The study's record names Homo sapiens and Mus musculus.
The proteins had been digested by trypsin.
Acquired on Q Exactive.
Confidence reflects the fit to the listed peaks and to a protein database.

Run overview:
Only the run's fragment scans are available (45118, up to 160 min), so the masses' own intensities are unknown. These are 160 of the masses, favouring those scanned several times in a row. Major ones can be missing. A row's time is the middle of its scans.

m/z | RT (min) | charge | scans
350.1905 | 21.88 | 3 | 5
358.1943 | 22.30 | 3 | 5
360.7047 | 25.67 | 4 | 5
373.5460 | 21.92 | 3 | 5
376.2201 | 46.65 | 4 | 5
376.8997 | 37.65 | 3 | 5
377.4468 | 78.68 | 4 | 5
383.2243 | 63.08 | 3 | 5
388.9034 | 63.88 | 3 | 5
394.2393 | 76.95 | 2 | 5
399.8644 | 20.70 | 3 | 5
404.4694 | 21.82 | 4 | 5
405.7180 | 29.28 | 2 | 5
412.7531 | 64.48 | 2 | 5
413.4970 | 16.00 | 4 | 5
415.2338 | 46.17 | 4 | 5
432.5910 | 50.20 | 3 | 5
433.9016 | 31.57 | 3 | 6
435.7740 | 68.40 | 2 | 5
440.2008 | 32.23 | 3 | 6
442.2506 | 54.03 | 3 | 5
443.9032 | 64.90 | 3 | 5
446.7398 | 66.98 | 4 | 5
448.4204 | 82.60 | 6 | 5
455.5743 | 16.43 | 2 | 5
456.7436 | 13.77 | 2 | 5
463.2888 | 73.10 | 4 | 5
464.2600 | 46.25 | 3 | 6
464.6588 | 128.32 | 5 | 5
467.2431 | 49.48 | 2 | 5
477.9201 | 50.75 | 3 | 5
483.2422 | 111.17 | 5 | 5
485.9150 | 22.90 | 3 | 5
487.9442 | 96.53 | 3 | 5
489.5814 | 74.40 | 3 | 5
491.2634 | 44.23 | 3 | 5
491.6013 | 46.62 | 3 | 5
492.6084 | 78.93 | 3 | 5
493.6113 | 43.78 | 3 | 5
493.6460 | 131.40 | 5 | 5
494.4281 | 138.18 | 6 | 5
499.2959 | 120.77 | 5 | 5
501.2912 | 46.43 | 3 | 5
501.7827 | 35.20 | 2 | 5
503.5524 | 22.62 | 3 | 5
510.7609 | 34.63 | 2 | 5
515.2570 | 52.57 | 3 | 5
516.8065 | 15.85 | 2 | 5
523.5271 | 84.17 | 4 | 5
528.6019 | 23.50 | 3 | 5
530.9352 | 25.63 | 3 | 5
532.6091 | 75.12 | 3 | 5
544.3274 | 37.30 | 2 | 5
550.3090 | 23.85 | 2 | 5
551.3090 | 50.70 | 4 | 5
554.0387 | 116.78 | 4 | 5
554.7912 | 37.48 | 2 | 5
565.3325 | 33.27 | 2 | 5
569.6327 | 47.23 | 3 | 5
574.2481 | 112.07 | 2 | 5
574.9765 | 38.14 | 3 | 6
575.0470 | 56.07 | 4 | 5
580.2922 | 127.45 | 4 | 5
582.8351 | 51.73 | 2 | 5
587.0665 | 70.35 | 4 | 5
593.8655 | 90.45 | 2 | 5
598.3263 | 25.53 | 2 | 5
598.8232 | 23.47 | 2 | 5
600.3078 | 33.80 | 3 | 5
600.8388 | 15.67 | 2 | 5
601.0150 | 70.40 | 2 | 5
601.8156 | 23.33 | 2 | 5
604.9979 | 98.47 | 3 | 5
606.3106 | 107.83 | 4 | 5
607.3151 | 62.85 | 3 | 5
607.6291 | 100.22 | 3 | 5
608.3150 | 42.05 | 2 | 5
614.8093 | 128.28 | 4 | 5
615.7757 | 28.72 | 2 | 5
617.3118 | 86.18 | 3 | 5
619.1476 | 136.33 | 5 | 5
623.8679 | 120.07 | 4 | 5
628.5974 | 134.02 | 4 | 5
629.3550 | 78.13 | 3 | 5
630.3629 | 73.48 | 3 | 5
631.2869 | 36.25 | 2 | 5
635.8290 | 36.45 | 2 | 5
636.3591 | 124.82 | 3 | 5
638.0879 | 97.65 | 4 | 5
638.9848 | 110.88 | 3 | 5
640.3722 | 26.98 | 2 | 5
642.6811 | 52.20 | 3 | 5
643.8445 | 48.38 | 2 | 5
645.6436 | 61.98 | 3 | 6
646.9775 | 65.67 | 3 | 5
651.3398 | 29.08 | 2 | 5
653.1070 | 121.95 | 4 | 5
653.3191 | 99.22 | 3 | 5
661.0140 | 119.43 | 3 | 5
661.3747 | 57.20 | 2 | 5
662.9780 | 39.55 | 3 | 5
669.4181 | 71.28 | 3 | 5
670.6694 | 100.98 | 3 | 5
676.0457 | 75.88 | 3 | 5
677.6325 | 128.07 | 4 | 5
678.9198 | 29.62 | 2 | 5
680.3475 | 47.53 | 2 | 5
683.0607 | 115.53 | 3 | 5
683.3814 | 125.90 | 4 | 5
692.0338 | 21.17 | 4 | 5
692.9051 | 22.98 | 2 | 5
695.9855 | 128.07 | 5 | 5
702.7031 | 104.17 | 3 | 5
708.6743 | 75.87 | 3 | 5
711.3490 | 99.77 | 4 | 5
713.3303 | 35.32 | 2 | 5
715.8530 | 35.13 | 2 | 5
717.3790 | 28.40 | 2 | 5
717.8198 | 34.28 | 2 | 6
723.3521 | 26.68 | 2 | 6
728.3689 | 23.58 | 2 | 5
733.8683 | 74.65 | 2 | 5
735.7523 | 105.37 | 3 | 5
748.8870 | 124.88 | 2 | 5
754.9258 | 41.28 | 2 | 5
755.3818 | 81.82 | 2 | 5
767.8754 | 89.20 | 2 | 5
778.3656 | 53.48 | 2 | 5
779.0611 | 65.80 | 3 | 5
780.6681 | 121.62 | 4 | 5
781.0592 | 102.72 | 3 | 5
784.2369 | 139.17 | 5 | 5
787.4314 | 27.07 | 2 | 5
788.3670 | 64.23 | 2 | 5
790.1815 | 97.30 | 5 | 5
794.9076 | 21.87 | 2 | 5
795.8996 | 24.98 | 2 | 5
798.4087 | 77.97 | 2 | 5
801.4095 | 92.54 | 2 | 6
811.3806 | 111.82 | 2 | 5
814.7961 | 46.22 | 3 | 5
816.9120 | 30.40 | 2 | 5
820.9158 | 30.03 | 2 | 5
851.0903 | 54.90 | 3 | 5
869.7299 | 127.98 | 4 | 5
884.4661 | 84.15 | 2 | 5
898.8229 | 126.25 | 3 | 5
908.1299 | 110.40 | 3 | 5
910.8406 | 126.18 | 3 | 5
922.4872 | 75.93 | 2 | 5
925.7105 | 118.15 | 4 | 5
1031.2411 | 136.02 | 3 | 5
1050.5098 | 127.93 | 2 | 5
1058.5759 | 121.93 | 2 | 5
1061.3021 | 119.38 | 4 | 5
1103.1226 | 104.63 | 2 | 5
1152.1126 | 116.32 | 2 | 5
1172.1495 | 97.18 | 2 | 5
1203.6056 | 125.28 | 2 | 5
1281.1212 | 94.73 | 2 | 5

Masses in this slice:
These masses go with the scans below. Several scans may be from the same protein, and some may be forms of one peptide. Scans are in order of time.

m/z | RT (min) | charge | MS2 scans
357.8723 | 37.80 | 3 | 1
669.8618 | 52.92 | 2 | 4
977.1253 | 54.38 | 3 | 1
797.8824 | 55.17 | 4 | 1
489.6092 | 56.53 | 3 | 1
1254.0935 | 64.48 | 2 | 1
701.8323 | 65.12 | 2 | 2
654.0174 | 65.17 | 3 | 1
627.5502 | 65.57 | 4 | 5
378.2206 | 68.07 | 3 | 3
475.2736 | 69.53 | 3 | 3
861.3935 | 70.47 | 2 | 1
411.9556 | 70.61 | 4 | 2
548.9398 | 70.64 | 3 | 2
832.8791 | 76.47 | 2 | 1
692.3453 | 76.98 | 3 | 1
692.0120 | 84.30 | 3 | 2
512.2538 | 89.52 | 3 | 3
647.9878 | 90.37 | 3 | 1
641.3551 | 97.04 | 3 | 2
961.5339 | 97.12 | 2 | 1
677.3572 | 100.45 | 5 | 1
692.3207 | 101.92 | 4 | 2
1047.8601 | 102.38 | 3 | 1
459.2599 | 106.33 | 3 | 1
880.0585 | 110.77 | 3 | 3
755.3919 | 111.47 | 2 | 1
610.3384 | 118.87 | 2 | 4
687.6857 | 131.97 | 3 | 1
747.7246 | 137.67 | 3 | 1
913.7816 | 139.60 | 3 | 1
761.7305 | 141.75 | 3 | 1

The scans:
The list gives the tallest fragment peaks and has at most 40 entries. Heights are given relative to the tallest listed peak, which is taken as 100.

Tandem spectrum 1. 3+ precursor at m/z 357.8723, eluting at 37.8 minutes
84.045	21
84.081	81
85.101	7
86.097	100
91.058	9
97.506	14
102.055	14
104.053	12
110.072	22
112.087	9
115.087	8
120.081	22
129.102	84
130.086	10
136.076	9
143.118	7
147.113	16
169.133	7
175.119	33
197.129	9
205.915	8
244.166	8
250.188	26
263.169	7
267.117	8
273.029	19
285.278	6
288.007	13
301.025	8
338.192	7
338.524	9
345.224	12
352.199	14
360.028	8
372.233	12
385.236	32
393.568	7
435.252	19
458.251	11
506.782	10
Annotated peaks: 175.119 -> y1; 345.224 -> y3; 372.233 -> y6 2+; 458.251 -> y8 2+; 352.199 -> precursor-NH3 3+; 84.045 -> E-H2O immonium; 86.097 -> L/I immonium; 102.055 -> E immonium; 112.087 -> R-NH3 immonium
Likeliest peptide: RGDRELGIR
Certainty: probable, 95%

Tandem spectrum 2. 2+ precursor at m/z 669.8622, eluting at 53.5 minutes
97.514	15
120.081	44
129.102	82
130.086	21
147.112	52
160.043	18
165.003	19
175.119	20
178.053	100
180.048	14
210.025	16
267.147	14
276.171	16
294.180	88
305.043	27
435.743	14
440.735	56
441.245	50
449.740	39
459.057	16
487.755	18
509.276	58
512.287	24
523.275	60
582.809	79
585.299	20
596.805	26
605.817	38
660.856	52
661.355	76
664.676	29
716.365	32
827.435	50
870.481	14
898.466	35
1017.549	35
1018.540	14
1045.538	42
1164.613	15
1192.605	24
Annotated peaks: 147.112 -> y1; 294.180 -> y2; 441.245 -> y3; 512.287 -> y4; 585.299 -> b5; 827.435 -> b8; 898.466 -> b9; 449.740 -> b9 2+; 1045.538 -> b10; 523.275 -> b10 2+; 1192.605 -> b11; 596.805 -> b11 2+; 129.102 -> y1-H2O; 130.086 -> y1-NH3; 276.171 -> y2-H2O; 440.735 -> b9-H2O 2+; 870.481 -> a9; 1017.549 -> a10; 1164.613 -> a11; 660.856 -> precursor-H2O 2+; 661.355 -> precursor-NH3 2+; 120.081 -> F immonium
Likeliest peptide: IARDEGGKAFFK
Certainty: probable, 90%

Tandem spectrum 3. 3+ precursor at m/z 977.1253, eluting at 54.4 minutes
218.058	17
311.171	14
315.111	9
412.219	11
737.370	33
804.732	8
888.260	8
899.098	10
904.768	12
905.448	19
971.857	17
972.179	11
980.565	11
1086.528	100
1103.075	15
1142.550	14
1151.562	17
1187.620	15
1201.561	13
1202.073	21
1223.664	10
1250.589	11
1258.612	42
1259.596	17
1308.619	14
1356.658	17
Annotated peaks: 737.370 -> y6; 1086.528 -> y9; 1201.561 -> y21 2+; 1258.612 -> y22 2+; 1356.658 -> y24 2+; 904.768 -> y24 3+; 218.058 -> b2; 315.111 -> b3; 905.448 -> y8-H2O; 1142.550 -> y20-NH3 2+; 311.171 -> internal-PVN; 412.219 -> internal-PVNT; 1202.073 -> y21 2+ 13C
Likeliest peptide: GC[Carbamidomethyl]PVNTEPSGPTC[Carbamidomethyl]EKKTYSVPAHQER
Certainty: uncertain, 60%

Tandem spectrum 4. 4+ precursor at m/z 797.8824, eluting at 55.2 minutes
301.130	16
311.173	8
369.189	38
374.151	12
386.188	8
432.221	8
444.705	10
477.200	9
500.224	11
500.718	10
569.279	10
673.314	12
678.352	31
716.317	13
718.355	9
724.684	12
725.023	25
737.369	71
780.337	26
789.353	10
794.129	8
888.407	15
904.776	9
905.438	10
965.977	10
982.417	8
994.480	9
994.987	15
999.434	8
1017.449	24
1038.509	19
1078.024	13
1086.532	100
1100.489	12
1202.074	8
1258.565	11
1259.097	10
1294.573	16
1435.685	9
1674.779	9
Annotated peaks: 432.221 -> y3; 569.279 -> y4; 737.369 -> y6; 369.189 -> y6 2+; 1086.532 -> y9; 965.977 -> y16 2+; 994.480 -> y17 2+; 724.684 -> y19 3+; 904.776 -> y24 3+; 477.200 -> b4; 673.314 -> b6; 888.407 -> b8; 444.705 -> b8 2+; 1017.449 -> b9; 1258.565 -> b12; 1078.024 -> y19-NH3 2+; 999.434 -> b9-H2O; 500.224 -> b9-H2O 2+; 500.718 -> b9-NH3 2+; 311.173 -> internal-PVN; 725.023 -> y19 3+ 13C; 994.987 -> y17 2+ 13C
Likeliest peptide: MKGC[Carbamidomethyl]PVNTEPSGPTC[Carbamidomethyl]EKKTYSVPAHQER
Certainty: probable, 90%

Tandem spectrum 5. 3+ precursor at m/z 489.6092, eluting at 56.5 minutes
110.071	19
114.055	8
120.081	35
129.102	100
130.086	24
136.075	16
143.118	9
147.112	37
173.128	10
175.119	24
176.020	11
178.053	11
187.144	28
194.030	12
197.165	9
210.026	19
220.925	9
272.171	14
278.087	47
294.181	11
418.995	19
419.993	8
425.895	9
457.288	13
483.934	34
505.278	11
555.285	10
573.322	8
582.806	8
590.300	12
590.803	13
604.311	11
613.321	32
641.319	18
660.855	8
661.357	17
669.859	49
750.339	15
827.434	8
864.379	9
Relative to scan 2, the neutral mass is about 128.10 Da heavier. Shared peaks include scan 2's y1 and y2. Shifted by that mass, divided by the ion's charge: that scan's b11 2+ to 660.855 (b12 2+ here).
Annotated peaks: 147.112 -> y1; 294.181 -> y2; 613.321 -> y11 2+; 669.859 -> y12 2+; 827.434 -> b8; 660.855 -> b12 2+; 129.102 -> y1-H2O; 130.086 -> y1-NH3; 604.311 -> y11-H2O 2+; 505.278 -> b10-NH3 2+; 483.934 -> precursor-NH3 3+; 120.081 -> F immonium
Likeliest peptide: KIARDEGGKAFFK
Certainty: probable, 90%

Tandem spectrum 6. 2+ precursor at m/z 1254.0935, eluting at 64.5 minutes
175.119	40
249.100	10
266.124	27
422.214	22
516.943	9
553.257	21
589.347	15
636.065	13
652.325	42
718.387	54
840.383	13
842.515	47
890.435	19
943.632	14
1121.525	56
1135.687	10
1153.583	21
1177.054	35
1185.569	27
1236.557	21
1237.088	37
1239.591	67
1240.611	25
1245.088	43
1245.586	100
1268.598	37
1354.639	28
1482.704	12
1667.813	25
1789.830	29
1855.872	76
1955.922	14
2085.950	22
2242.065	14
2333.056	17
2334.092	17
Annotated peaks: 175.119 -> y1; 589.347 -> y5; 718.387 -> y6; 890.435 -> y8; 1239.591 -> y11; 1354.639 -> y12; 1482.704 -> y13; 1667.813 -> y15; 1855.872 -> y17; 2085.950 -> y19; 2242.065 -> y21; 1121.525 -> y21 2+; 1185.569 -> y22 2+; 266.124 -> b2; 422.214 -> b4; 553.257 -> b5; 652.325 -> b6; 840.383 -> b8; 1153.583 -> b11; 1268.598 -> b12; 1789.830 -> b17; 2333.056 -> b22; 1177.054 -> y22-NH3 2+; 249.100 -> b2-NH3; 1245.088 -> precursor-H2O 2+; 1245.586 -> precursor-NH3 2+
Likeliest peptide: HQGVMVGMGQKDSYVGDEAQSKR
Certainty: secure, 99%

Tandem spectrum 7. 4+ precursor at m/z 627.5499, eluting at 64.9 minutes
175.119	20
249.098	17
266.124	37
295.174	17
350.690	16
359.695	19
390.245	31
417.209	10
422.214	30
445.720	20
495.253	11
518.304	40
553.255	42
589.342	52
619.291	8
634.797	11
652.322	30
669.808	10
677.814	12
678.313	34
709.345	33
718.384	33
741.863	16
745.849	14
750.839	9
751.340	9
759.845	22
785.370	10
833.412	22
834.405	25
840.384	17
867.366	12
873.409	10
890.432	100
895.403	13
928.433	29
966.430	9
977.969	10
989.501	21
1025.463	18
Same neutral mass as scan 6, in a different charge state and at about the same time. Shared peaks include scan 6's b4, b5, b6, b8, y1, y5, y6 and y8.
Annotated peaks: 175.119 -> y1; 390.245 -> y3; 518.304 -> y4; 589.342 -> y5; 295.174 -> y5 2+; 718.384 -> y6; 359.695 -> y6 2+; 833.412 -> y7; 417.209 -> y7 2+; 890.432 -> y8; 445.720 -> y8 2+; 989.501 -> y9; 495.253 -> y9 2+; 677.814 -> y12 2+; 741.863 -> y13 2+; 834.405 -> y15 2+; 928.433 -> y17 2+; 619.291 -> y17 3+; 977.969 -> y18 2+; 266.124 -> b2; 422.214 -> b4; 553.255 -> b5; 652.322 -> b6; 709.345 -> b7; 840.384 -> b8; 1025.463 -> b10; 634.797 -> b12 2+; 678.313 -> b13 2+; 759.845 -> b14 2+; 895.403 -> b17 2+; 350.690 -> y6-H2O 2+; 873.409 -> y8-NH3; 249.098 -> b2-NH3; 750.839 -> b14-H2O 2+; 751.340 -> b14-H2O 2+ 13C
Likeliest peptide: HQGVMVGMGQKDSYVGDEAQSKR
Certainty: secure, 99%

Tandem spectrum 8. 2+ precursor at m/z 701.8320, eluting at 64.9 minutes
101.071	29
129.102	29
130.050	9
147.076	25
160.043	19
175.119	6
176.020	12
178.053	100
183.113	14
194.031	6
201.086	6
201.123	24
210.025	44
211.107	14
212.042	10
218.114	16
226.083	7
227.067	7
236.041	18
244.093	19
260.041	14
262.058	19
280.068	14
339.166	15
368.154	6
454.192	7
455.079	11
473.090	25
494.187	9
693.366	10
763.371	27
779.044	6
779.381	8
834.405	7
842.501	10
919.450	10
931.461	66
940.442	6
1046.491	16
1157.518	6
Annotated peaks: no assignments
Likeliest peptide: no confident match

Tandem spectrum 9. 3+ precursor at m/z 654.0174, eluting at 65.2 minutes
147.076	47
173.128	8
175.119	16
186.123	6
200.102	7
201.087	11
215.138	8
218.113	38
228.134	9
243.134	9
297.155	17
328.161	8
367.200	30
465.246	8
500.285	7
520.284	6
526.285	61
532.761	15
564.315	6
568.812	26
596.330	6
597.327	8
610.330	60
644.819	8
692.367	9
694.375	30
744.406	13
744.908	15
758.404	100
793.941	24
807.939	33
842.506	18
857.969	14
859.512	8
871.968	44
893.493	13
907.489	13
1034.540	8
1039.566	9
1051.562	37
Annotated peaks: 147.076 -> y1; 218.113 -> y2; 1051.562 -> b9; 526.285 -> b9 2+; 610.330 -> b11 2+; 694.375 -> b13 2+; 758.404 -> b14 2+; 807.939 -> b15 2+; 871.968 -> b16 2+; 907.489 -> b17 2+; 200.102 -> y2-H2O; 201.087 -> y2-NH3; 328.161 -> y3-H2O; 1034.540 -> b9-NH3; 228.134 -> internal-VQ; 297.155 -> internal-PAQ; 465.246 -> internal-PAPAQ; 564.315 -> internal-PAPAQV
Likeliest peptide: GLRPREVQDPAPAQVQAQ
Certainty: probable, 90%

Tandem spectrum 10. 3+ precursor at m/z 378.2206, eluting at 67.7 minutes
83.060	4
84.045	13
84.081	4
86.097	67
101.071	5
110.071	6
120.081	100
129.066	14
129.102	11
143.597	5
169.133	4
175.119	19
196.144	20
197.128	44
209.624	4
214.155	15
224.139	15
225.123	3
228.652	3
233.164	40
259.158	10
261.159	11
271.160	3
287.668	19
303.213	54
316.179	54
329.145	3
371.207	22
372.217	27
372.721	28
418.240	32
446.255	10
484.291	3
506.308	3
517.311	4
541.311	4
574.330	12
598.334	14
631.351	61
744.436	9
Annotated peaks: 175.119 -> y1; 303.213 -> y2; 418.240 -> y3; 209.624 -> y3 2+; 517.311 -> y4; 259.158 -> y4 2+; 574.330 -> y5; 287.668 -> y5 2+; 631.351 -> y6; 316.179 -> y6 2+; 744.436 -> y7; 372.721 -> y7 2+; 446.255 -> y8 2+; 143.597 -> y2-NH3 2+; 224.139 -> b2-H2O; 225.123 -> b2-NH3; 371.207 -> b3-H2O; 484.291 -> b4-H2O; 541.311 -> b5-H2O; 598.334 -> b6-H2O; 101.071 -> a1; 214.155 -> a2; 372.217 -> precursor-H2O 3+; 233.164 -> internal-IF-CO; 261.159 -> internal-IF; 329.145 -> internal-GGVD; 84.045 -> Q-NH3 immonium; 84.081 -> K-NH3 immonium; 86.097 -> L/I immonium; 120.081 -> F immonium
Likeliest peptide: QIFLGGVDKR
Certainty: secure, 99%

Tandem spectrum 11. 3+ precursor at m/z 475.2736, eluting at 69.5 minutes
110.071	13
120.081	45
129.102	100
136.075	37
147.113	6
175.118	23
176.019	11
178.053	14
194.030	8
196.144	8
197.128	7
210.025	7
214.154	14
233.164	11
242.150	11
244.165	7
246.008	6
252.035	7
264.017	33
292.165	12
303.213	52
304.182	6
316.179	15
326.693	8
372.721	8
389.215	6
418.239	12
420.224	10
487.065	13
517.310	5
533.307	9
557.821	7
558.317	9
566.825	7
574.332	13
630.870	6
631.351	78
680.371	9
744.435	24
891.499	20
Against scan 10, this peptide measures about 291.16 Da heavier. Recurring here: that scan's y2, y3, y4, y5, y6, y6 2+, y7 and y7 2+.
Annotated peaks: 175.118 -> y1; 303.213 -> y2; 418.239 -> y3; 517.310 -> y4; 574.332 -> y5; 631.351 -> y6; 316.179 -> y6 2+; 744.435 -> y7; 372.721 -> y7 2+; 891.499 -> y8; 566.825 -> y10 2+; 630.870 -> y11 2+; 292.165 -> b2; 420.224 -> b3; 533.307 -> b4; 680.371 -> b5; 557.821 -> y10-H2O 2+; 558.317 -> y10-NH3 2+; 214.154 -> internal-QI-CO; 242.150 -> internal-QI; 389.215 -> internal-QIF; 120.081 -> F immonium; 136.075 -> Y immonium
Likeliest peptide: YKQIFLGGVDKR
Certainty: secure, 99%

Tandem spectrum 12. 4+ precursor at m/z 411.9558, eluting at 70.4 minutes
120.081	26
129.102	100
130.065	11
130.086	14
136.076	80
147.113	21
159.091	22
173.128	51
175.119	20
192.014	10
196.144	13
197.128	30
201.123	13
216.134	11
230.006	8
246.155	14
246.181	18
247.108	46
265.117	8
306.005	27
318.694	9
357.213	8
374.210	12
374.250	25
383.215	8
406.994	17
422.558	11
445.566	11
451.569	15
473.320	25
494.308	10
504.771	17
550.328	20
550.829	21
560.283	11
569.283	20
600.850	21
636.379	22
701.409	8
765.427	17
Annotated peaks: 175.119 -> y1; 246.155 -> y2; 374.250 -> y3; 473.320 -> y4; 636.379 -> y5; 318.694 -> y5 2+; 765.427 -> y6; 383.215 -> y6 2+; 569.283 -> y9 2+; 422.558 -> y10 3+; 451.569 -> y11 3+; 374.210 -> y6-H2O 2+; 560.283 -> y9-H2O 2+; 265.117 -> a2; 136.076 -> Y immonium; 159.091 -> W immonium
Likeliest peptide: EYSKEGWEYVKAR
Certainty: secure, 99%

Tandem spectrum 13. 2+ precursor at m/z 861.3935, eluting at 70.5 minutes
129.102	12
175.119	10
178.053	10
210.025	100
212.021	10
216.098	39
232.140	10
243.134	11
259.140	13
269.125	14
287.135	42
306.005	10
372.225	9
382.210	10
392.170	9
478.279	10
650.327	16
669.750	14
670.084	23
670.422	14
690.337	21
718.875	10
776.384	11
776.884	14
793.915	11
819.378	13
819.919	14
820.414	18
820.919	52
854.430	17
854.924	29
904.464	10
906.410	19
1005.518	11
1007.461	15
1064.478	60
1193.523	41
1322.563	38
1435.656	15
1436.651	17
Annotated peaks: 175.119 -> y1; 232.140 -> y2; 392.170 -> y3; 690.337 -> y6; 819.378 -> y7; 906.410 -> y8; 1007.461 -> y9; 1064.478 -> y10; 1193.523 -> y11; 1322.563 -> y12; 1435.656 -> y13; 216.098 -> b3; 287.135 -> b4; 269.125 -> b4-H2O; 382.210 -> b5-H2O; 259.140 -> a4; 243.134 -> internal-LE; 1436.651 -> y13 13C
Likeliest peptide: SAGALEEGTSEGQLC[Carbamidomethyl]GR
Certainty: secure, 99%

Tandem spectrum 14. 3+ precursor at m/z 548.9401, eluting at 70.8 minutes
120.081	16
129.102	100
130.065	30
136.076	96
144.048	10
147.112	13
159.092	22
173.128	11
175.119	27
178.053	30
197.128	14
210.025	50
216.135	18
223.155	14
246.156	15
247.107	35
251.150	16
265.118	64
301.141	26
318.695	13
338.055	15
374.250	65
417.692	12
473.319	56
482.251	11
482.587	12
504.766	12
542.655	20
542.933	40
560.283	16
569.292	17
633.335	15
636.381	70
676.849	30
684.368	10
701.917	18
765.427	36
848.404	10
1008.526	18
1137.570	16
The same neutral mass as scan 12, at another charge and at about the same time. Shared peaks include scan 12's y1, y2, y3, y4, y5, y5 2+, y6 and y9 2+.
Annotated peaks: 175.119 -> y1; 246.156 -> y2; 374.250 -> y3; 473.319 -> y4; 636.381 -> y5; 318.695 -> y5 2+; 765.427 -> y6; 1008.526 -> y8; 504.766 -> y8 2+; 1137.570 -> y9; 569.292 -> y9 2+; 633.335 -> y10 2+; 676.849 -> y11 2+; 560.283 -> y9-H2O 2+; 265.118 -> a2; 542.933 -> precursor-H2O 3+; 216.135 -> internal-SK; 136.076 -> Y immonium; 159.092 -> W immonium
Likeliest peptide: EYSKEGWEYVKAR
Certainty: secure, 99%

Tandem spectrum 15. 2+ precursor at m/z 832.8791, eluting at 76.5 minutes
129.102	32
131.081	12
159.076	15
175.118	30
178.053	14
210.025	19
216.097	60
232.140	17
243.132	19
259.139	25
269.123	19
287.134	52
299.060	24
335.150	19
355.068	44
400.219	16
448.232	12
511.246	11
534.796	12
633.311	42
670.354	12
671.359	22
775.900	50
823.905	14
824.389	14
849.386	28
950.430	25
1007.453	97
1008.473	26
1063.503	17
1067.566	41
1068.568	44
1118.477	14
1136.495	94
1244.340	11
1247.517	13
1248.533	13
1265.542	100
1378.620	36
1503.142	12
Compared with scan 13, the neutral mass is about 57.03 Da lighter. The peaks in common include scan 13's b3, b4, y1 and y2. Moved by the same mass: that scan's y3 to 335.150, y6 to 633.311, y8 to 849.386, y9 to 950.430, y10 to 1007.453.
Annotated peaks: 175.118 -> y1; 232.140 -> y2; 335.150 -> y3; 448.232 -> y4; 633.311 -> y6; 849.386 -> y8; 950.430 -> y9; 1007.453 -> y10; 1136.495 -> y11; 1265.542 -> y12; 1378.620 -> y13; 159.076 -> b2; 216.097 -> b3; 287.134 -> b4; 400.219 -> b5; 1118.477 -> y11-H2O; 1247.517 -> y12-H2O; 269.123 -> b4-H2O; 511.246 -> b6-H2O; 131.081 -> a2; 259.139 -> a4; 243.132 -> internal-LE
Likeliest peptide: SAGALEEGTSEGQLCGR
Certainty: secure, 99%

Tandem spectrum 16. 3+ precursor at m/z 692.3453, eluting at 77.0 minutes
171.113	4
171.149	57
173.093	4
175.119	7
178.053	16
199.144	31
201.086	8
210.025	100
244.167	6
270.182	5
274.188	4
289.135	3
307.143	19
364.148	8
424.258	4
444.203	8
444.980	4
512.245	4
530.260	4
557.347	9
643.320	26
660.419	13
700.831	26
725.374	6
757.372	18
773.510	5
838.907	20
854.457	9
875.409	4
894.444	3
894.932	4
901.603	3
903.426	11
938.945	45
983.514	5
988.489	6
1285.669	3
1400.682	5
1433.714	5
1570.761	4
Annotated peaks: 307.143 -> y2; 444.203 -> y3; 643.320 -> y11 2+; 700.831 -> y12 2+; 757.372 -> y13 2+; 838.907 -> y14 2+; 903.426 -> y15 2+; 938.945 -> y16 2+; 988.489 -> y17 2+; 199.144 -> b2; 270.182 -> b3; 289.135 -> y2-H2O; 171.149 -> a2; 171.113 -> internal-VA; 173.093 -> internal-AE-CO; 201.086 -> internal-AE; 364.148 -> internal-AEY
Likeliest peptide: VVAEYLN[Deamidated]GAVREESIHC[Carbamidomethyl]K
Certainty: secure, 98%

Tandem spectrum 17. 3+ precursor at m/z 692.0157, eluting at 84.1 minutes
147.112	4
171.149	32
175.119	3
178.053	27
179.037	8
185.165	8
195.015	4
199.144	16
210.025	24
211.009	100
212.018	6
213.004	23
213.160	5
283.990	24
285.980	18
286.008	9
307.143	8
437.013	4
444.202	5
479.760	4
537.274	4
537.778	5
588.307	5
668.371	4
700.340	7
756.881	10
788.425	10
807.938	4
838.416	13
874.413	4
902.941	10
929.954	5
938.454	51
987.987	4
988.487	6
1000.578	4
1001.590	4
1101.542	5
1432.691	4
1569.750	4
Compared with scan 16, this peptide measures about 0.99 Da lighter. Recurring here: scan 16's b2, y2 and y3. Shifted by that mass, divided by the ion's charge: that scan's y12 2+ to 700.340, y13 2+ to 756.881, y14 2+ to 838.416, y15 2+ to 902.941, y16 2+ to 938.454.
Annotated peaks: 147.112 -> y1; 307.143 -> y2; 444.202 -> y3; 700.340 -> y12 2+; 756.881 -> y13 2+; 838.416 -> y14 2+; 902.941 -> y15 2+; 938.454 -> y16 2+; 987.987 -> y17 2+; 199.144 -> b2; 171.149 -> a2; 988.487 -> y17 2+ 13C
Likeliest peptide: VVAEYLNGAVREESIHC[Carbamidomethyl]K
Certainty: secure, 99%

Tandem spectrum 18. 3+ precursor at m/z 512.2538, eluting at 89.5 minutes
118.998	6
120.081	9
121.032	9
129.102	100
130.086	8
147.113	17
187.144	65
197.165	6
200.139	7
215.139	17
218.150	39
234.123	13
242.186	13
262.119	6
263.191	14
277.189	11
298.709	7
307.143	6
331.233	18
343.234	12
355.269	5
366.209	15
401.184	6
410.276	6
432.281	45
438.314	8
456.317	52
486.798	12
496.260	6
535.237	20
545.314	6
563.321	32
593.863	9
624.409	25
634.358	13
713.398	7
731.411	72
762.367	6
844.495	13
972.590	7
Annotated peaks: no assignments
Likeliest peptide: none found

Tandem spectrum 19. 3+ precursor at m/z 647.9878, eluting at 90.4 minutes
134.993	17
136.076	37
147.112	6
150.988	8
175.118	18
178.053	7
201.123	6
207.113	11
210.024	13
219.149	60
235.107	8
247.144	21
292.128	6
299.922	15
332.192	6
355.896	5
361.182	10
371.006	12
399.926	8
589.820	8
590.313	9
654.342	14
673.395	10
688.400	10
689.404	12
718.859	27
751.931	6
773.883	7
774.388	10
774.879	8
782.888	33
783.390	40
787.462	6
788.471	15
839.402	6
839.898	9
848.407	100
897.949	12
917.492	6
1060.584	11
Annotated peaks: 175.118 -> y1; 673.395 -> y6; 589.820 -> y10 2+; 654.342 -> y11 2+; 718.859 -> y12 2+; 782.888 -> y13 2+; 848.407 -> y14 2+; 897.949 -> y15 2+; 247.144 -> b2; 773.883 -> y13-H2O 2+; 839.402 -> y14-H2O 2+; 839.898 -> y14-NH3 2+; 219.149 -> a2; 207.113 -> internal-FS-CO; 235.107 -> internal-FS; 774.388 -> y13-H2O 2+ 13C; 783.390 -> y13 2+ 13C
Likeliest peptide: FVMQEEFSRDGKALER
Certainty: secure, 99%

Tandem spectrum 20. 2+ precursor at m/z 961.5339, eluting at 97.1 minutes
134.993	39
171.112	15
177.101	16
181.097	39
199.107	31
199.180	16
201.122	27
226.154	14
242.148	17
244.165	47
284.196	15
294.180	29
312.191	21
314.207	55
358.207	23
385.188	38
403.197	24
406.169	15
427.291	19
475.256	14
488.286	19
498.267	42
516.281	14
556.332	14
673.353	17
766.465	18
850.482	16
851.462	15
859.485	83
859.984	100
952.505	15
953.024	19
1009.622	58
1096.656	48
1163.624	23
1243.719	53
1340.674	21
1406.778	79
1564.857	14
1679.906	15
Annotated peaks: 244.165 -> y2; 358.207 -> y3; 1009.622 -> y9; 1096.656 -> y10; 1243.719 -> y11; 1406.778 -> y12; 859.485 -> y15 2+; 403.197 -> b4; 516.281 -> b5; 1564.857 -> b14; 226.154 -> y2-H2O; 850.482 -> y15-H2O 2+; 385.188 -> b4-H2O; 498.267 -> b5-H2O; 177.101 -> a2; 488.286 -> a5; 953.024 -> precursor-NH3 2+; 171.112 -> internal-PT-CO; 181.097 -> internal-PT-H2O; 199.107 -> internal-PT; 294.180 -> internal-PTI-H2O; 312.191 -> internal-PTI; 475.256 -> internal-PTIY; 859.984 -> y15 2+ 13C
Likeliest peptide: GFPTIYFSPANKKLNPK
Certainty: secure, 99%

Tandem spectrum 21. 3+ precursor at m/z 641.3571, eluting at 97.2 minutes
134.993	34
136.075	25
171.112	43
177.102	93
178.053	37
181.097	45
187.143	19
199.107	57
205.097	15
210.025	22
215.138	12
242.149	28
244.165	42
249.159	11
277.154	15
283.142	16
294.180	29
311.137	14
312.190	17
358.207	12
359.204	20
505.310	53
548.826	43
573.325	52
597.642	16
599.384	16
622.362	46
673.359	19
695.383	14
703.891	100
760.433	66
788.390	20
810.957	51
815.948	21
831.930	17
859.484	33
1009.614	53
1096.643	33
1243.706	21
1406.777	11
Same neutral mass as scan 20, in a different charge state and at about the same time. Shared peaks include scan 20's y2, y3, y9, y10, y11, y12 and y15 2+.
Annotated peaks: 244.165 -> y2; 358.207 -> y3; 599.384 -> y5; 1009.614 -> y9; 505.310 -> y9 2+; 1096.643 -> y10; 548.826 -> y10 2+; 1243.706 -> y11; 622.362 -> y11 2+; 1406.777 -> y12; 703.891 -> y12 2+; 760.433 -> y13 2+; 810.957 -> y14 2+; 859.484 -> y15 2+; 573.325 -> y15 3+; 205.097 -> b2; 695.383 -> y12-NH3 2+; 177.102 -> a2; 171.112 -> internal-PT-CO; 181.097 -> internal-PT-H2O; 187.143 -> internal-TI-CO; 199.107 -> internal-PT; 215.138 -> internal-TI; 249.159 -> internal-IY-CO; 277.154 -> internal-IY; 283.142 -> internal-YF-CO; 294.180 -> internal-PTI-H2O; 311.137 -> internal-YF; 312.190 -> internal-PTI; 136.075 -> Y immonium
Likeliest peptide: GFPTIYFSPANKKLNPK
Certainty: secure, 99%

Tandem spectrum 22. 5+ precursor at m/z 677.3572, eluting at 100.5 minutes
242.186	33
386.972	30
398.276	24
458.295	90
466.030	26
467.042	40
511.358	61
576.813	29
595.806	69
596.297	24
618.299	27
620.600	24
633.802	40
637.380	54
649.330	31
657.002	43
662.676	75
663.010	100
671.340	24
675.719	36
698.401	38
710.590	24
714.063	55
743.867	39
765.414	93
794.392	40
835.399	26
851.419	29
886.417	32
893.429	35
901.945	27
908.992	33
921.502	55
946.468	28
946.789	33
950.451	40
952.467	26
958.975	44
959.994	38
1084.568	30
Annotated peaks: 458.295 -> y4; 765.414 -> y7; 921.502 -> y9; 1084.568 -> y10; 743.867 -> y13 2+; 794.392 -> y14 2+; 851.419 -> y15 2+; 901.945 -> y16 2+; 958.975 -> y17 2+; 242.186 -> b2; 511.358 -> b5; 698.401 -> b13 2+; 893.429 -> y16-NH3 2+; 950.451 -> y17-NH3 2+; 398.276 -> internal-KGIV
Likeliest peptide: LKGIVPLAKVDC[Carbamidomethyl]TANTNTC[Carbamidomethyl]NKYGVSGYPTLK
Certainty: probable, 90%

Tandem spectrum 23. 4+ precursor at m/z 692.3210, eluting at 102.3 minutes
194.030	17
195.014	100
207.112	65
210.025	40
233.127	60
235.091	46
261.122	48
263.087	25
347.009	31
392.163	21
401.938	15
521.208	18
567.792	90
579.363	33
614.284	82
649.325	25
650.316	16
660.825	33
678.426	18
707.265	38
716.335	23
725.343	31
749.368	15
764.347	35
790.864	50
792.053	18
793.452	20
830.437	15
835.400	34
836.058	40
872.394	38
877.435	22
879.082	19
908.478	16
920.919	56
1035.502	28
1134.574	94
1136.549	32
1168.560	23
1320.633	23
Annotated peaks: 649.325 -> y4; 764.347 -> y5; 877.435 -> y6; 1035.502 -> y8; 1136.549 -> y9; 650.316 -> y10 2+; 835.400 -> y21 3+; 879.082 -> y22 3+; 263.087 -> b2; 235.091 -> a2
Likeliest peptide: MMMQSGRKGTDIMYTGTLDC[Carbamidomethyl]WRK
Certainty: probable, 90%

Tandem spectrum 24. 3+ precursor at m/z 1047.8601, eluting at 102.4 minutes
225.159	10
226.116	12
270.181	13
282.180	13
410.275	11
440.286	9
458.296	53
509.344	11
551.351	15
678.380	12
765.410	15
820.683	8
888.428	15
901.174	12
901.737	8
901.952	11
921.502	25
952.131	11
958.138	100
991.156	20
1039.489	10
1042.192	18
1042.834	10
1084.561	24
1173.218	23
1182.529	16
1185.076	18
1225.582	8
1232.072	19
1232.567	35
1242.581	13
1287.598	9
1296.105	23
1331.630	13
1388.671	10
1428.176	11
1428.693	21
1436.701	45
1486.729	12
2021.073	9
Compared with scan 22, the neutral mass is about 241.19 Da lighter. Shared peaks include that scan's y4, y7, y9 and y10.
Annotated peaks: 458.296 -> y4; 678.380 -> y6; 765.410 -> y7; 921.502 -> y9; 1084.561 -> y10; 1486.729 -> y13; 1182.529 -> y21 2+; 1232.072 -> y22 2+; 1296.105 -> y23 2+; 1331.630 -> y24 2+; 1436.701 -> y26 2+; 958.138 -> y26 3+; 991.156 -> y27 3+; 270.181 -> b3; 551.351 -> b6; 440.286 -> y4-H2O; 1287.598 -> y23-NH3 2+; 1428.176 -> y26-NH3 2+; 1042.192 -> precursor-NH3 3+; 282.180 -> internal-PLA; 410.275 -> internal-PLAK; 509.344 -> internal-PLAKV; 1232.567 -> y22 2+ 13C
Likeliest peptide: GIVPLAKVDC[Carbamidomethyl]TANTNTC[Carbamidomethyl]NKYGVSGYPTLK
Certainty: probable, 90%

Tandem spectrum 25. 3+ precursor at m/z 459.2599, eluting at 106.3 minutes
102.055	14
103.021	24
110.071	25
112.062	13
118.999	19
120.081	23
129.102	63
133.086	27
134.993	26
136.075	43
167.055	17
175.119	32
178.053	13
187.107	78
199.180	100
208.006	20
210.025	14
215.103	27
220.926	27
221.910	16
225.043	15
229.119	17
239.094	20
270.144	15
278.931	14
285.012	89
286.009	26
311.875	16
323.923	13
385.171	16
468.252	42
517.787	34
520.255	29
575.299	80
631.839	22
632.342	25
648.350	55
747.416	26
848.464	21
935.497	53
Annotated peaks: 175.119 -> y1; 520.255 -> y4; 648.350 -> y5; 747.416 -> y6; 848.464 -> y7; 935.497 -> y8; 468.252 -> y8 2+; 517.787 -> y9 2+; 575.299 -> y10 2+; 631.839 -> y11 2+; 199.180 -> a2; 102.055 -> E immonium; 632.342 -> y11 2+ 13C
Likeliest peptide: IIDVSTVKELCR
Certainty: secure, 99%

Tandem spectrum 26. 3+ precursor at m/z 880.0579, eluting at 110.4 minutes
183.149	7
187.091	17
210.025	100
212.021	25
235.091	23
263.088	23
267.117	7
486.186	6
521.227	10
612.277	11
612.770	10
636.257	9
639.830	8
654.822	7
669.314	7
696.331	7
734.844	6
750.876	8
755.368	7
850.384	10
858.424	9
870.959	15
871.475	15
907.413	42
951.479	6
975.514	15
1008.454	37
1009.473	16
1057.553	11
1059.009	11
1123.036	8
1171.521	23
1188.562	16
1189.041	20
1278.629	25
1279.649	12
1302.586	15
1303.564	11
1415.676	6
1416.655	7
Relative to scan 23, this peptide measures about 128.10 Da lighter. The peaks in common include scan 23's b2. Shifted by that mass: that scan's y4 to 521.227 (y3 here), y5 to 636.257 (y4 here), y8 to 907.413 (y7 here), y9 to 1008.454 (y8 here).
Annotated peaks: 521.227 -> y3; 636.257 -> y4; 850.384 -> y6; 907.413 -> y7; 1008.454 -> y8; 1171.521 -> y9; 1302.586 -> y10; 1059.009 -> y18 2+; 1123.036 -> y19 2+; 1188.562 -> y20 2+; 263.088 -> b2; 612.277 -> b11 2+; 235.091 -> a2
Likeliest peptide: MMMQSGRKGTDIMYTGTLDC[Carbamidomethyl]WR
Certainty: secure, 99%

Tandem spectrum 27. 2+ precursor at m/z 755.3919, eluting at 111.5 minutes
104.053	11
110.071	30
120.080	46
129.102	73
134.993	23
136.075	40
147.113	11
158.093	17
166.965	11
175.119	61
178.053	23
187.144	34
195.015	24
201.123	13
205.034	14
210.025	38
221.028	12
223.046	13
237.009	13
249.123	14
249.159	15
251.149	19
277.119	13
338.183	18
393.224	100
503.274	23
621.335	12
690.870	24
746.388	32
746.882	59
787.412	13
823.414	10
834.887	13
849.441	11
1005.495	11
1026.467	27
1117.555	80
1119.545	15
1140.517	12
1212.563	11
Annotated peaks: 175.119 -> y1; 393.224 -> y3; 621.335 -> y5; 849.441 -> y7; 503.274 -> y8 2+; 690.870 -> y11 2+; 277.119 -> b2; 1117.555 -> b9; 158.093 -> y1-NH3; 249.123 -> a2; 746.388 -> precursor-H2O 2+; 746.882 -> precursor-NH3 2+; 120.080 -> F immonium
Likeliest peptide: EFVEREVIDFAR
Certainty: secure, 98%

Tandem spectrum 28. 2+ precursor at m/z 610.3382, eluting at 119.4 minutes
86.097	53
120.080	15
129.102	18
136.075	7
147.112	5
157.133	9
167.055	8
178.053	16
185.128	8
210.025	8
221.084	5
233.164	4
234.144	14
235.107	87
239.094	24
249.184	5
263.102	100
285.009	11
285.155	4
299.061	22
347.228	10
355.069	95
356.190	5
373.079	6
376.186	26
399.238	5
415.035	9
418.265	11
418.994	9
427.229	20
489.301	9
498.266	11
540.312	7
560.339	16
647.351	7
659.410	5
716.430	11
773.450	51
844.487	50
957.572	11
Annotated peaks: 147.112 -> y1; 234.144 -> y2; 347.228 -> y3; 418.265 -> y4; 489.301 -> y5; 560.339 -> y6; 659.410 -> y7; 716.430 -> y8; 773.450 -> y9; 844.487 -> y10; 957.572 -> y11; 263.102 -> b2; 376.186 -> b3; 129.102 -> y1-H2O; 235.107 -> a2; 157.133 -> internal-LA-CO; 185.128 -> internal-LA; 285.155 -> internal-AGGV; 86.097 -> L/I immonium; 120.080 -> F immonium
Likeliest peptide: DFLAGGVAAAISK
Certainty: secure, 99%

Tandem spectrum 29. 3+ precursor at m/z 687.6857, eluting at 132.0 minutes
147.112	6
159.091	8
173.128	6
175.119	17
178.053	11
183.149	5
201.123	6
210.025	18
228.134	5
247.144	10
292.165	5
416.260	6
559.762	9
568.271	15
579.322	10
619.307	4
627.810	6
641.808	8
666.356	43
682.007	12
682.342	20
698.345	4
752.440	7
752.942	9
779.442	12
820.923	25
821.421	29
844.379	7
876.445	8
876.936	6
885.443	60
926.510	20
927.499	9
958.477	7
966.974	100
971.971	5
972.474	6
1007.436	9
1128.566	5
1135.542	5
Annotated peaks: 175.119 -> y1; 416.260 -> y3; 579.322 -> y4; 666.356 -> y5; 779.442 -> y6; 926.510 -> y7; 1128.566 -> y9; 820.923 -> y14 2+; 885.443 -> y15 2+; 966.974 -> y16 2+; 292.165 -> b2; 1135.542 -> b10; 568.271 -> b10 2+; 641.808 -> b11 2+; 698.345 -> b12 2+; 876.445 -> y15-H2O 2+; 876.936 -> y15-NH3 2+; 559.762 -> b10-NH3 2+; 682.007 -> precursor-NH3 3+; 173.128 -> internal-LS-CO; 201.123 -> internal-LS; 682.342 -> precursor-NH3 3+ 13C; 821.421 -> y14 2+ 13C
Likeliest peptide: KYEGGRELSDFISYLQR
Certainty: secure, 99%

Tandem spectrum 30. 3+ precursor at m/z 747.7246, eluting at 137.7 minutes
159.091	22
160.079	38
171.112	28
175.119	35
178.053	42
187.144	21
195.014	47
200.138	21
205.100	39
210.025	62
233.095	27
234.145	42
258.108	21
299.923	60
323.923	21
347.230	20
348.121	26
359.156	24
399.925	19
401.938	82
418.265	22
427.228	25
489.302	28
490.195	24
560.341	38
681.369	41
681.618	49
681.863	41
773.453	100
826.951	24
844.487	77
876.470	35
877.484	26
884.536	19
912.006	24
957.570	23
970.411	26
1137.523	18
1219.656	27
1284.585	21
Compared with scan 28, this peptide measures about 1021.49 Da heavier. Shared peaks include scan 28's y2, y3, y4, y5, y6, y9, y10 and y11. Moved by the same mass: that scan's b2 to 1284.585 (b12 here).
Annotated peaks: 234.145 -> y2; 347.230 -> y3; 418.265 -> y4; 489.302 -> y5; 560.341 -> y6; 773.453 -> y9; 844.487 -> y10; 957.570 -> y11; 1219.656 -> y13; 826.951 -> y17 2+; 912.006 -> y19 2+; 233.095 -> b2; 348.121 -> b3; 490.195 -> b5; 1137.523 -> b11; 1284.585 -> b12; 205.100 -> a2; 171.112 -> internal-AV; 200.138 -> internal-AK; 258.108 -> internal-DAA; 359.156 -> internal-TDAA
Likeliest peptide: MTDAAVSFAKDFLAGGVAAAISK
Certainty: secure, 99%

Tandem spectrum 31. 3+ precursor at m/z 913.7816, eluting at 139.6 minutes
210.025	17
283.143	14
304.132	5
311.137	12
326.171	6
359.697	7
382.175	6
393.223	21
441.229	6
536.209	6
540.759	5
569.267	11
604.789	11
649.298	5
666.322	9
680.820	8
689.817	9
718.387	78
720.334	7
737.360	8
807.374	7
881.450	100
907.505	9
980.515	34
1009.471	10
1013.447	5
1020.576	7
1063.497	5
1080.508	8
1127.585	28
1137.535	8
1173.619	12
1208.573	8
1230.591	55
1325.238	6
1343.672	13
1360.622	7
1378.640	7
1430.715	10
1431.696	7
Annotated peaks: 393.223 -> y3; 718.387 -> y6; 359.697 -> y6 2+; 881.450 -> y7; 441.229 -> y7 2+; 980.515 -> y8; 1127.585 -> y9; 1230.591 -> y10; 1343.672 -> y11; 1430.715 -> y12; 311.137 -> b2; 382.175 -> b3; 666.322 -> b6; 737.360 -> b7; 1009.471 -> b11; 1080.508 -> b12; 1137.535 -> b13; 1208.573 -> b14; 536.209 -> b5-NH3; 649.298 -> b6-NH3; 720.334 -> b7-NH3; 1378.640 -> b16-H2O; 283.143 -> a2; 304.132 -> internal-SLC; 326.171 -> internal-PLD
Likeliest peptide: YFAGNLASGGAAGATSLCFVYPLDFAR
Certainty: secure, 99%

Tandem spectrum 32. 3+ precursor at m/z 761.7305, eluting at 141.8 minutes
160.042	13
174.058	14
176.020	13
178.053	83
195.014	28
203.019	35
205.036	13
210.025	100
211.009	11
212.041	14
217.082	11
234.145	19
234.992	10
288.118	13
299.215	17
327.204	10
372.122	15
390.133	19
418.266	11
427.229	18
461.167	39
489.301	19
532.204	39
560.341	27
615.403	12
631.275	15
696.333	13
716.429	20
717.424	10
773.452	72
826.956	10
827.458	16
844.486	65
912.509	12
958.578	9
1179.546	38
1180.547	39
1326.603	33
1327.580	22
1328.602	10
Against scan 30, this peptide measures about 42.02 Da heavier. Shared peaks include that scan's y2, y4, y5, y6, y9, y10 and y17 2+. Moved by the same mass: that scan's b3 to 390.133, b5 to 532.204, b12 to 1326.603.
Annotated peaks: 234.145 -> y2; 418.266 -> y4; 489.301 -> y5; 560.341 -> y6; 716.429 -> y8; 773.452 -> y9; 844.486 -> y10; 826.956 -> y17 2+; 174.058 -> b1; 390.133 -> b3; 461.167 -> b4; 532.204 -> b5; 631.275 -> b6; 1326.603 -> b12; 827.458 -> y10-NH3; 372.122 -> b3-H2O; 217.082 -> internal-TD; 288.118 -> internal-TDA; 327.204 -> internal-AAAI
Likeliest peptide: [Acetyl]-MTDAAVSFAKDFLAGGVAAAISK
Certainty: secure, 99%

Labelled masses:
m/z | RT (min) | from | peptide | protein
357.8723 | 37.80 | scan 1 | RGDRELGIR | ARMC10
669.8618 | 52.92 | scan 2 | IARDEGGKAFFK | SLC25A5
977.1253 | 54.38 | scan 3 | GC[Carbamidomethyl]PVNTEPSGPTC[Carbamidomethyl]EKKTYSVPAHQER (uncertain) | HCCS, if the peptide is right
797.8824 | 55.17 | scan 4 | MKGC[Carbamidomethyl]PVNTEPSGPTC[Carbamidomethyl]EKKTYSVPAHQER | HCCS
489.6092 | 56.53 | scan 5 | KIARDEGGKAFFK | SLC25A5
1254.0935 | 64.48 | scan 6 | HQGVMVGMGQKDSYVGDEAQSKR | ACTG1 (or a close relative)
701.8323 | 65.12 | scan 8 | unassigned | -
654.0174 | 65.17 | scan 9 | GLRPREVQDPAPAQVQAQ | a variant or close relative of MRPL43
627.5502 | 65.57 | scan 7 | HQGVMVGMGQKDSYVGDEAQSKR | ACTG1 (or a close relative)
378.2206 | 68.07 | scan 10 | QIFLGGVDKR | SLC25A5
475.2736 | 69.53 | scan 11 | YKQIFLGGVDKR | SLC25A5
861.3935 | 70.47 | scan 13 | SAGALEEGTSEGQLC[Carbamidomethyl]GR | ARMC10
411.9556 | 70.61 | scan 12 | EYSKEGWEYVKAR | MICOS13
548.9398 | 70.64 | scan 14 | EYSKEGWEYVKAR | MICOS13
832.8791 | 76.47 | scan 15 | SAGALEEGTSEGQLCGR | ARMC10
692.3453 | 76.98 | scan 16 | VVAEYLN[Deamidated]GAVREESIHC[Carbamidomethyl]K | MRPL43
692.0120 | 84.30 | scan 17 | VVAEYLNGAVREESIHC[Carbamidomethyl]K | MRPL43
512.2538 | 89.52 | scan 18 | unassigned | -
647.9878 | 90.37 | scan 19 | FVMQEEFSRDGKALER | PDIA3
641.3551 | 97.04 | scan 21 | GFPTIYFSPANKKLNPK | PDIA3
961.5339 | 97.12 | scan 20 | GFPTIYFSPANKKLNPK | PDIA3
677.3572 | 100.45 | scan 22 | LKGIVPLAKVDC[Carbamidomethyl]TANTNTC[Carbamidomethyl]NKYGVSGYPTLK | PDIA3
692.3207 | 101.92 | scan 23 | MMMQSGRKGTDIMYTGTLDC[Carbamidomethyl]WRK | SLC25A5
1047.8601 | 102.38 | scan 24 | GIVPLAKVDC[Carbamidomethyl]TANTNTC[Carbamidomethyl]NKYGVSGYPTLK | PDIA3
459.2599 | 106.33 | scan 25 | IIDVSTVKELCR | REXO2
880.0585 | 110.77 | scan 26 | MMMQSGRKGTDIMYTGTLDC[Carbamidomethyl]WR | SLC25A5
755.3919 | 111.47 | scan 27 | EFVEREVIDFAR | MRPL43
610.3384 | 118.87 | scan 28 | DFLAGGVAAAISK | SLC25A5
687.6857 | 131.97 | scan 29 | KYEGGRELSDFISYLQR | PDIA3
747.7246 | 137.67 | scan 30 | MTDAAVSFAKDFLAGGVAAAISK | SLC25A5
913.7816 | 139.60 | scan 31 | YFAGNLASGGAAGATSLCFVYPLDFAR | SLC25A5 (or a close relative)
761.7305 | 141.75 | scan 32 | [Acetyl]-MTDAAVSFAKDFLAGGVAAAISK | SLC25A5

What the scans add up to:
- Scans 1, 13 and 15: 2 peptides of Armadillo repeat-containing protein 10 (ARMC10, Q8N2F6). These scans cover residues 33-41 and 45-61 of its 343 residues.
- Scans 2, 5, 10, 11, 23, 26, 28, 30, 31 and 32: 9 peptides of ADP/ATP translocase 2 (SLC25A5, P05141). These scans cover residues 1-23, 95-106, 112-138 and 238-272 of its 298 residues. 1 of the peptides could also come from a close relative.
- Scans 9, 16, 17 and 27: 3 peptides of Large ribosomal subunit protein mL43 (MRPL43, Q8N983) or of its close relatives.
- Scans 19, 20, 21, 22, 24 and 29: 5 peptides of Protein disulfide-isomerase A3 (PDIA3, P30101). These scans cover residues 74-104, 336-351 and 449-482 of its 505 residues.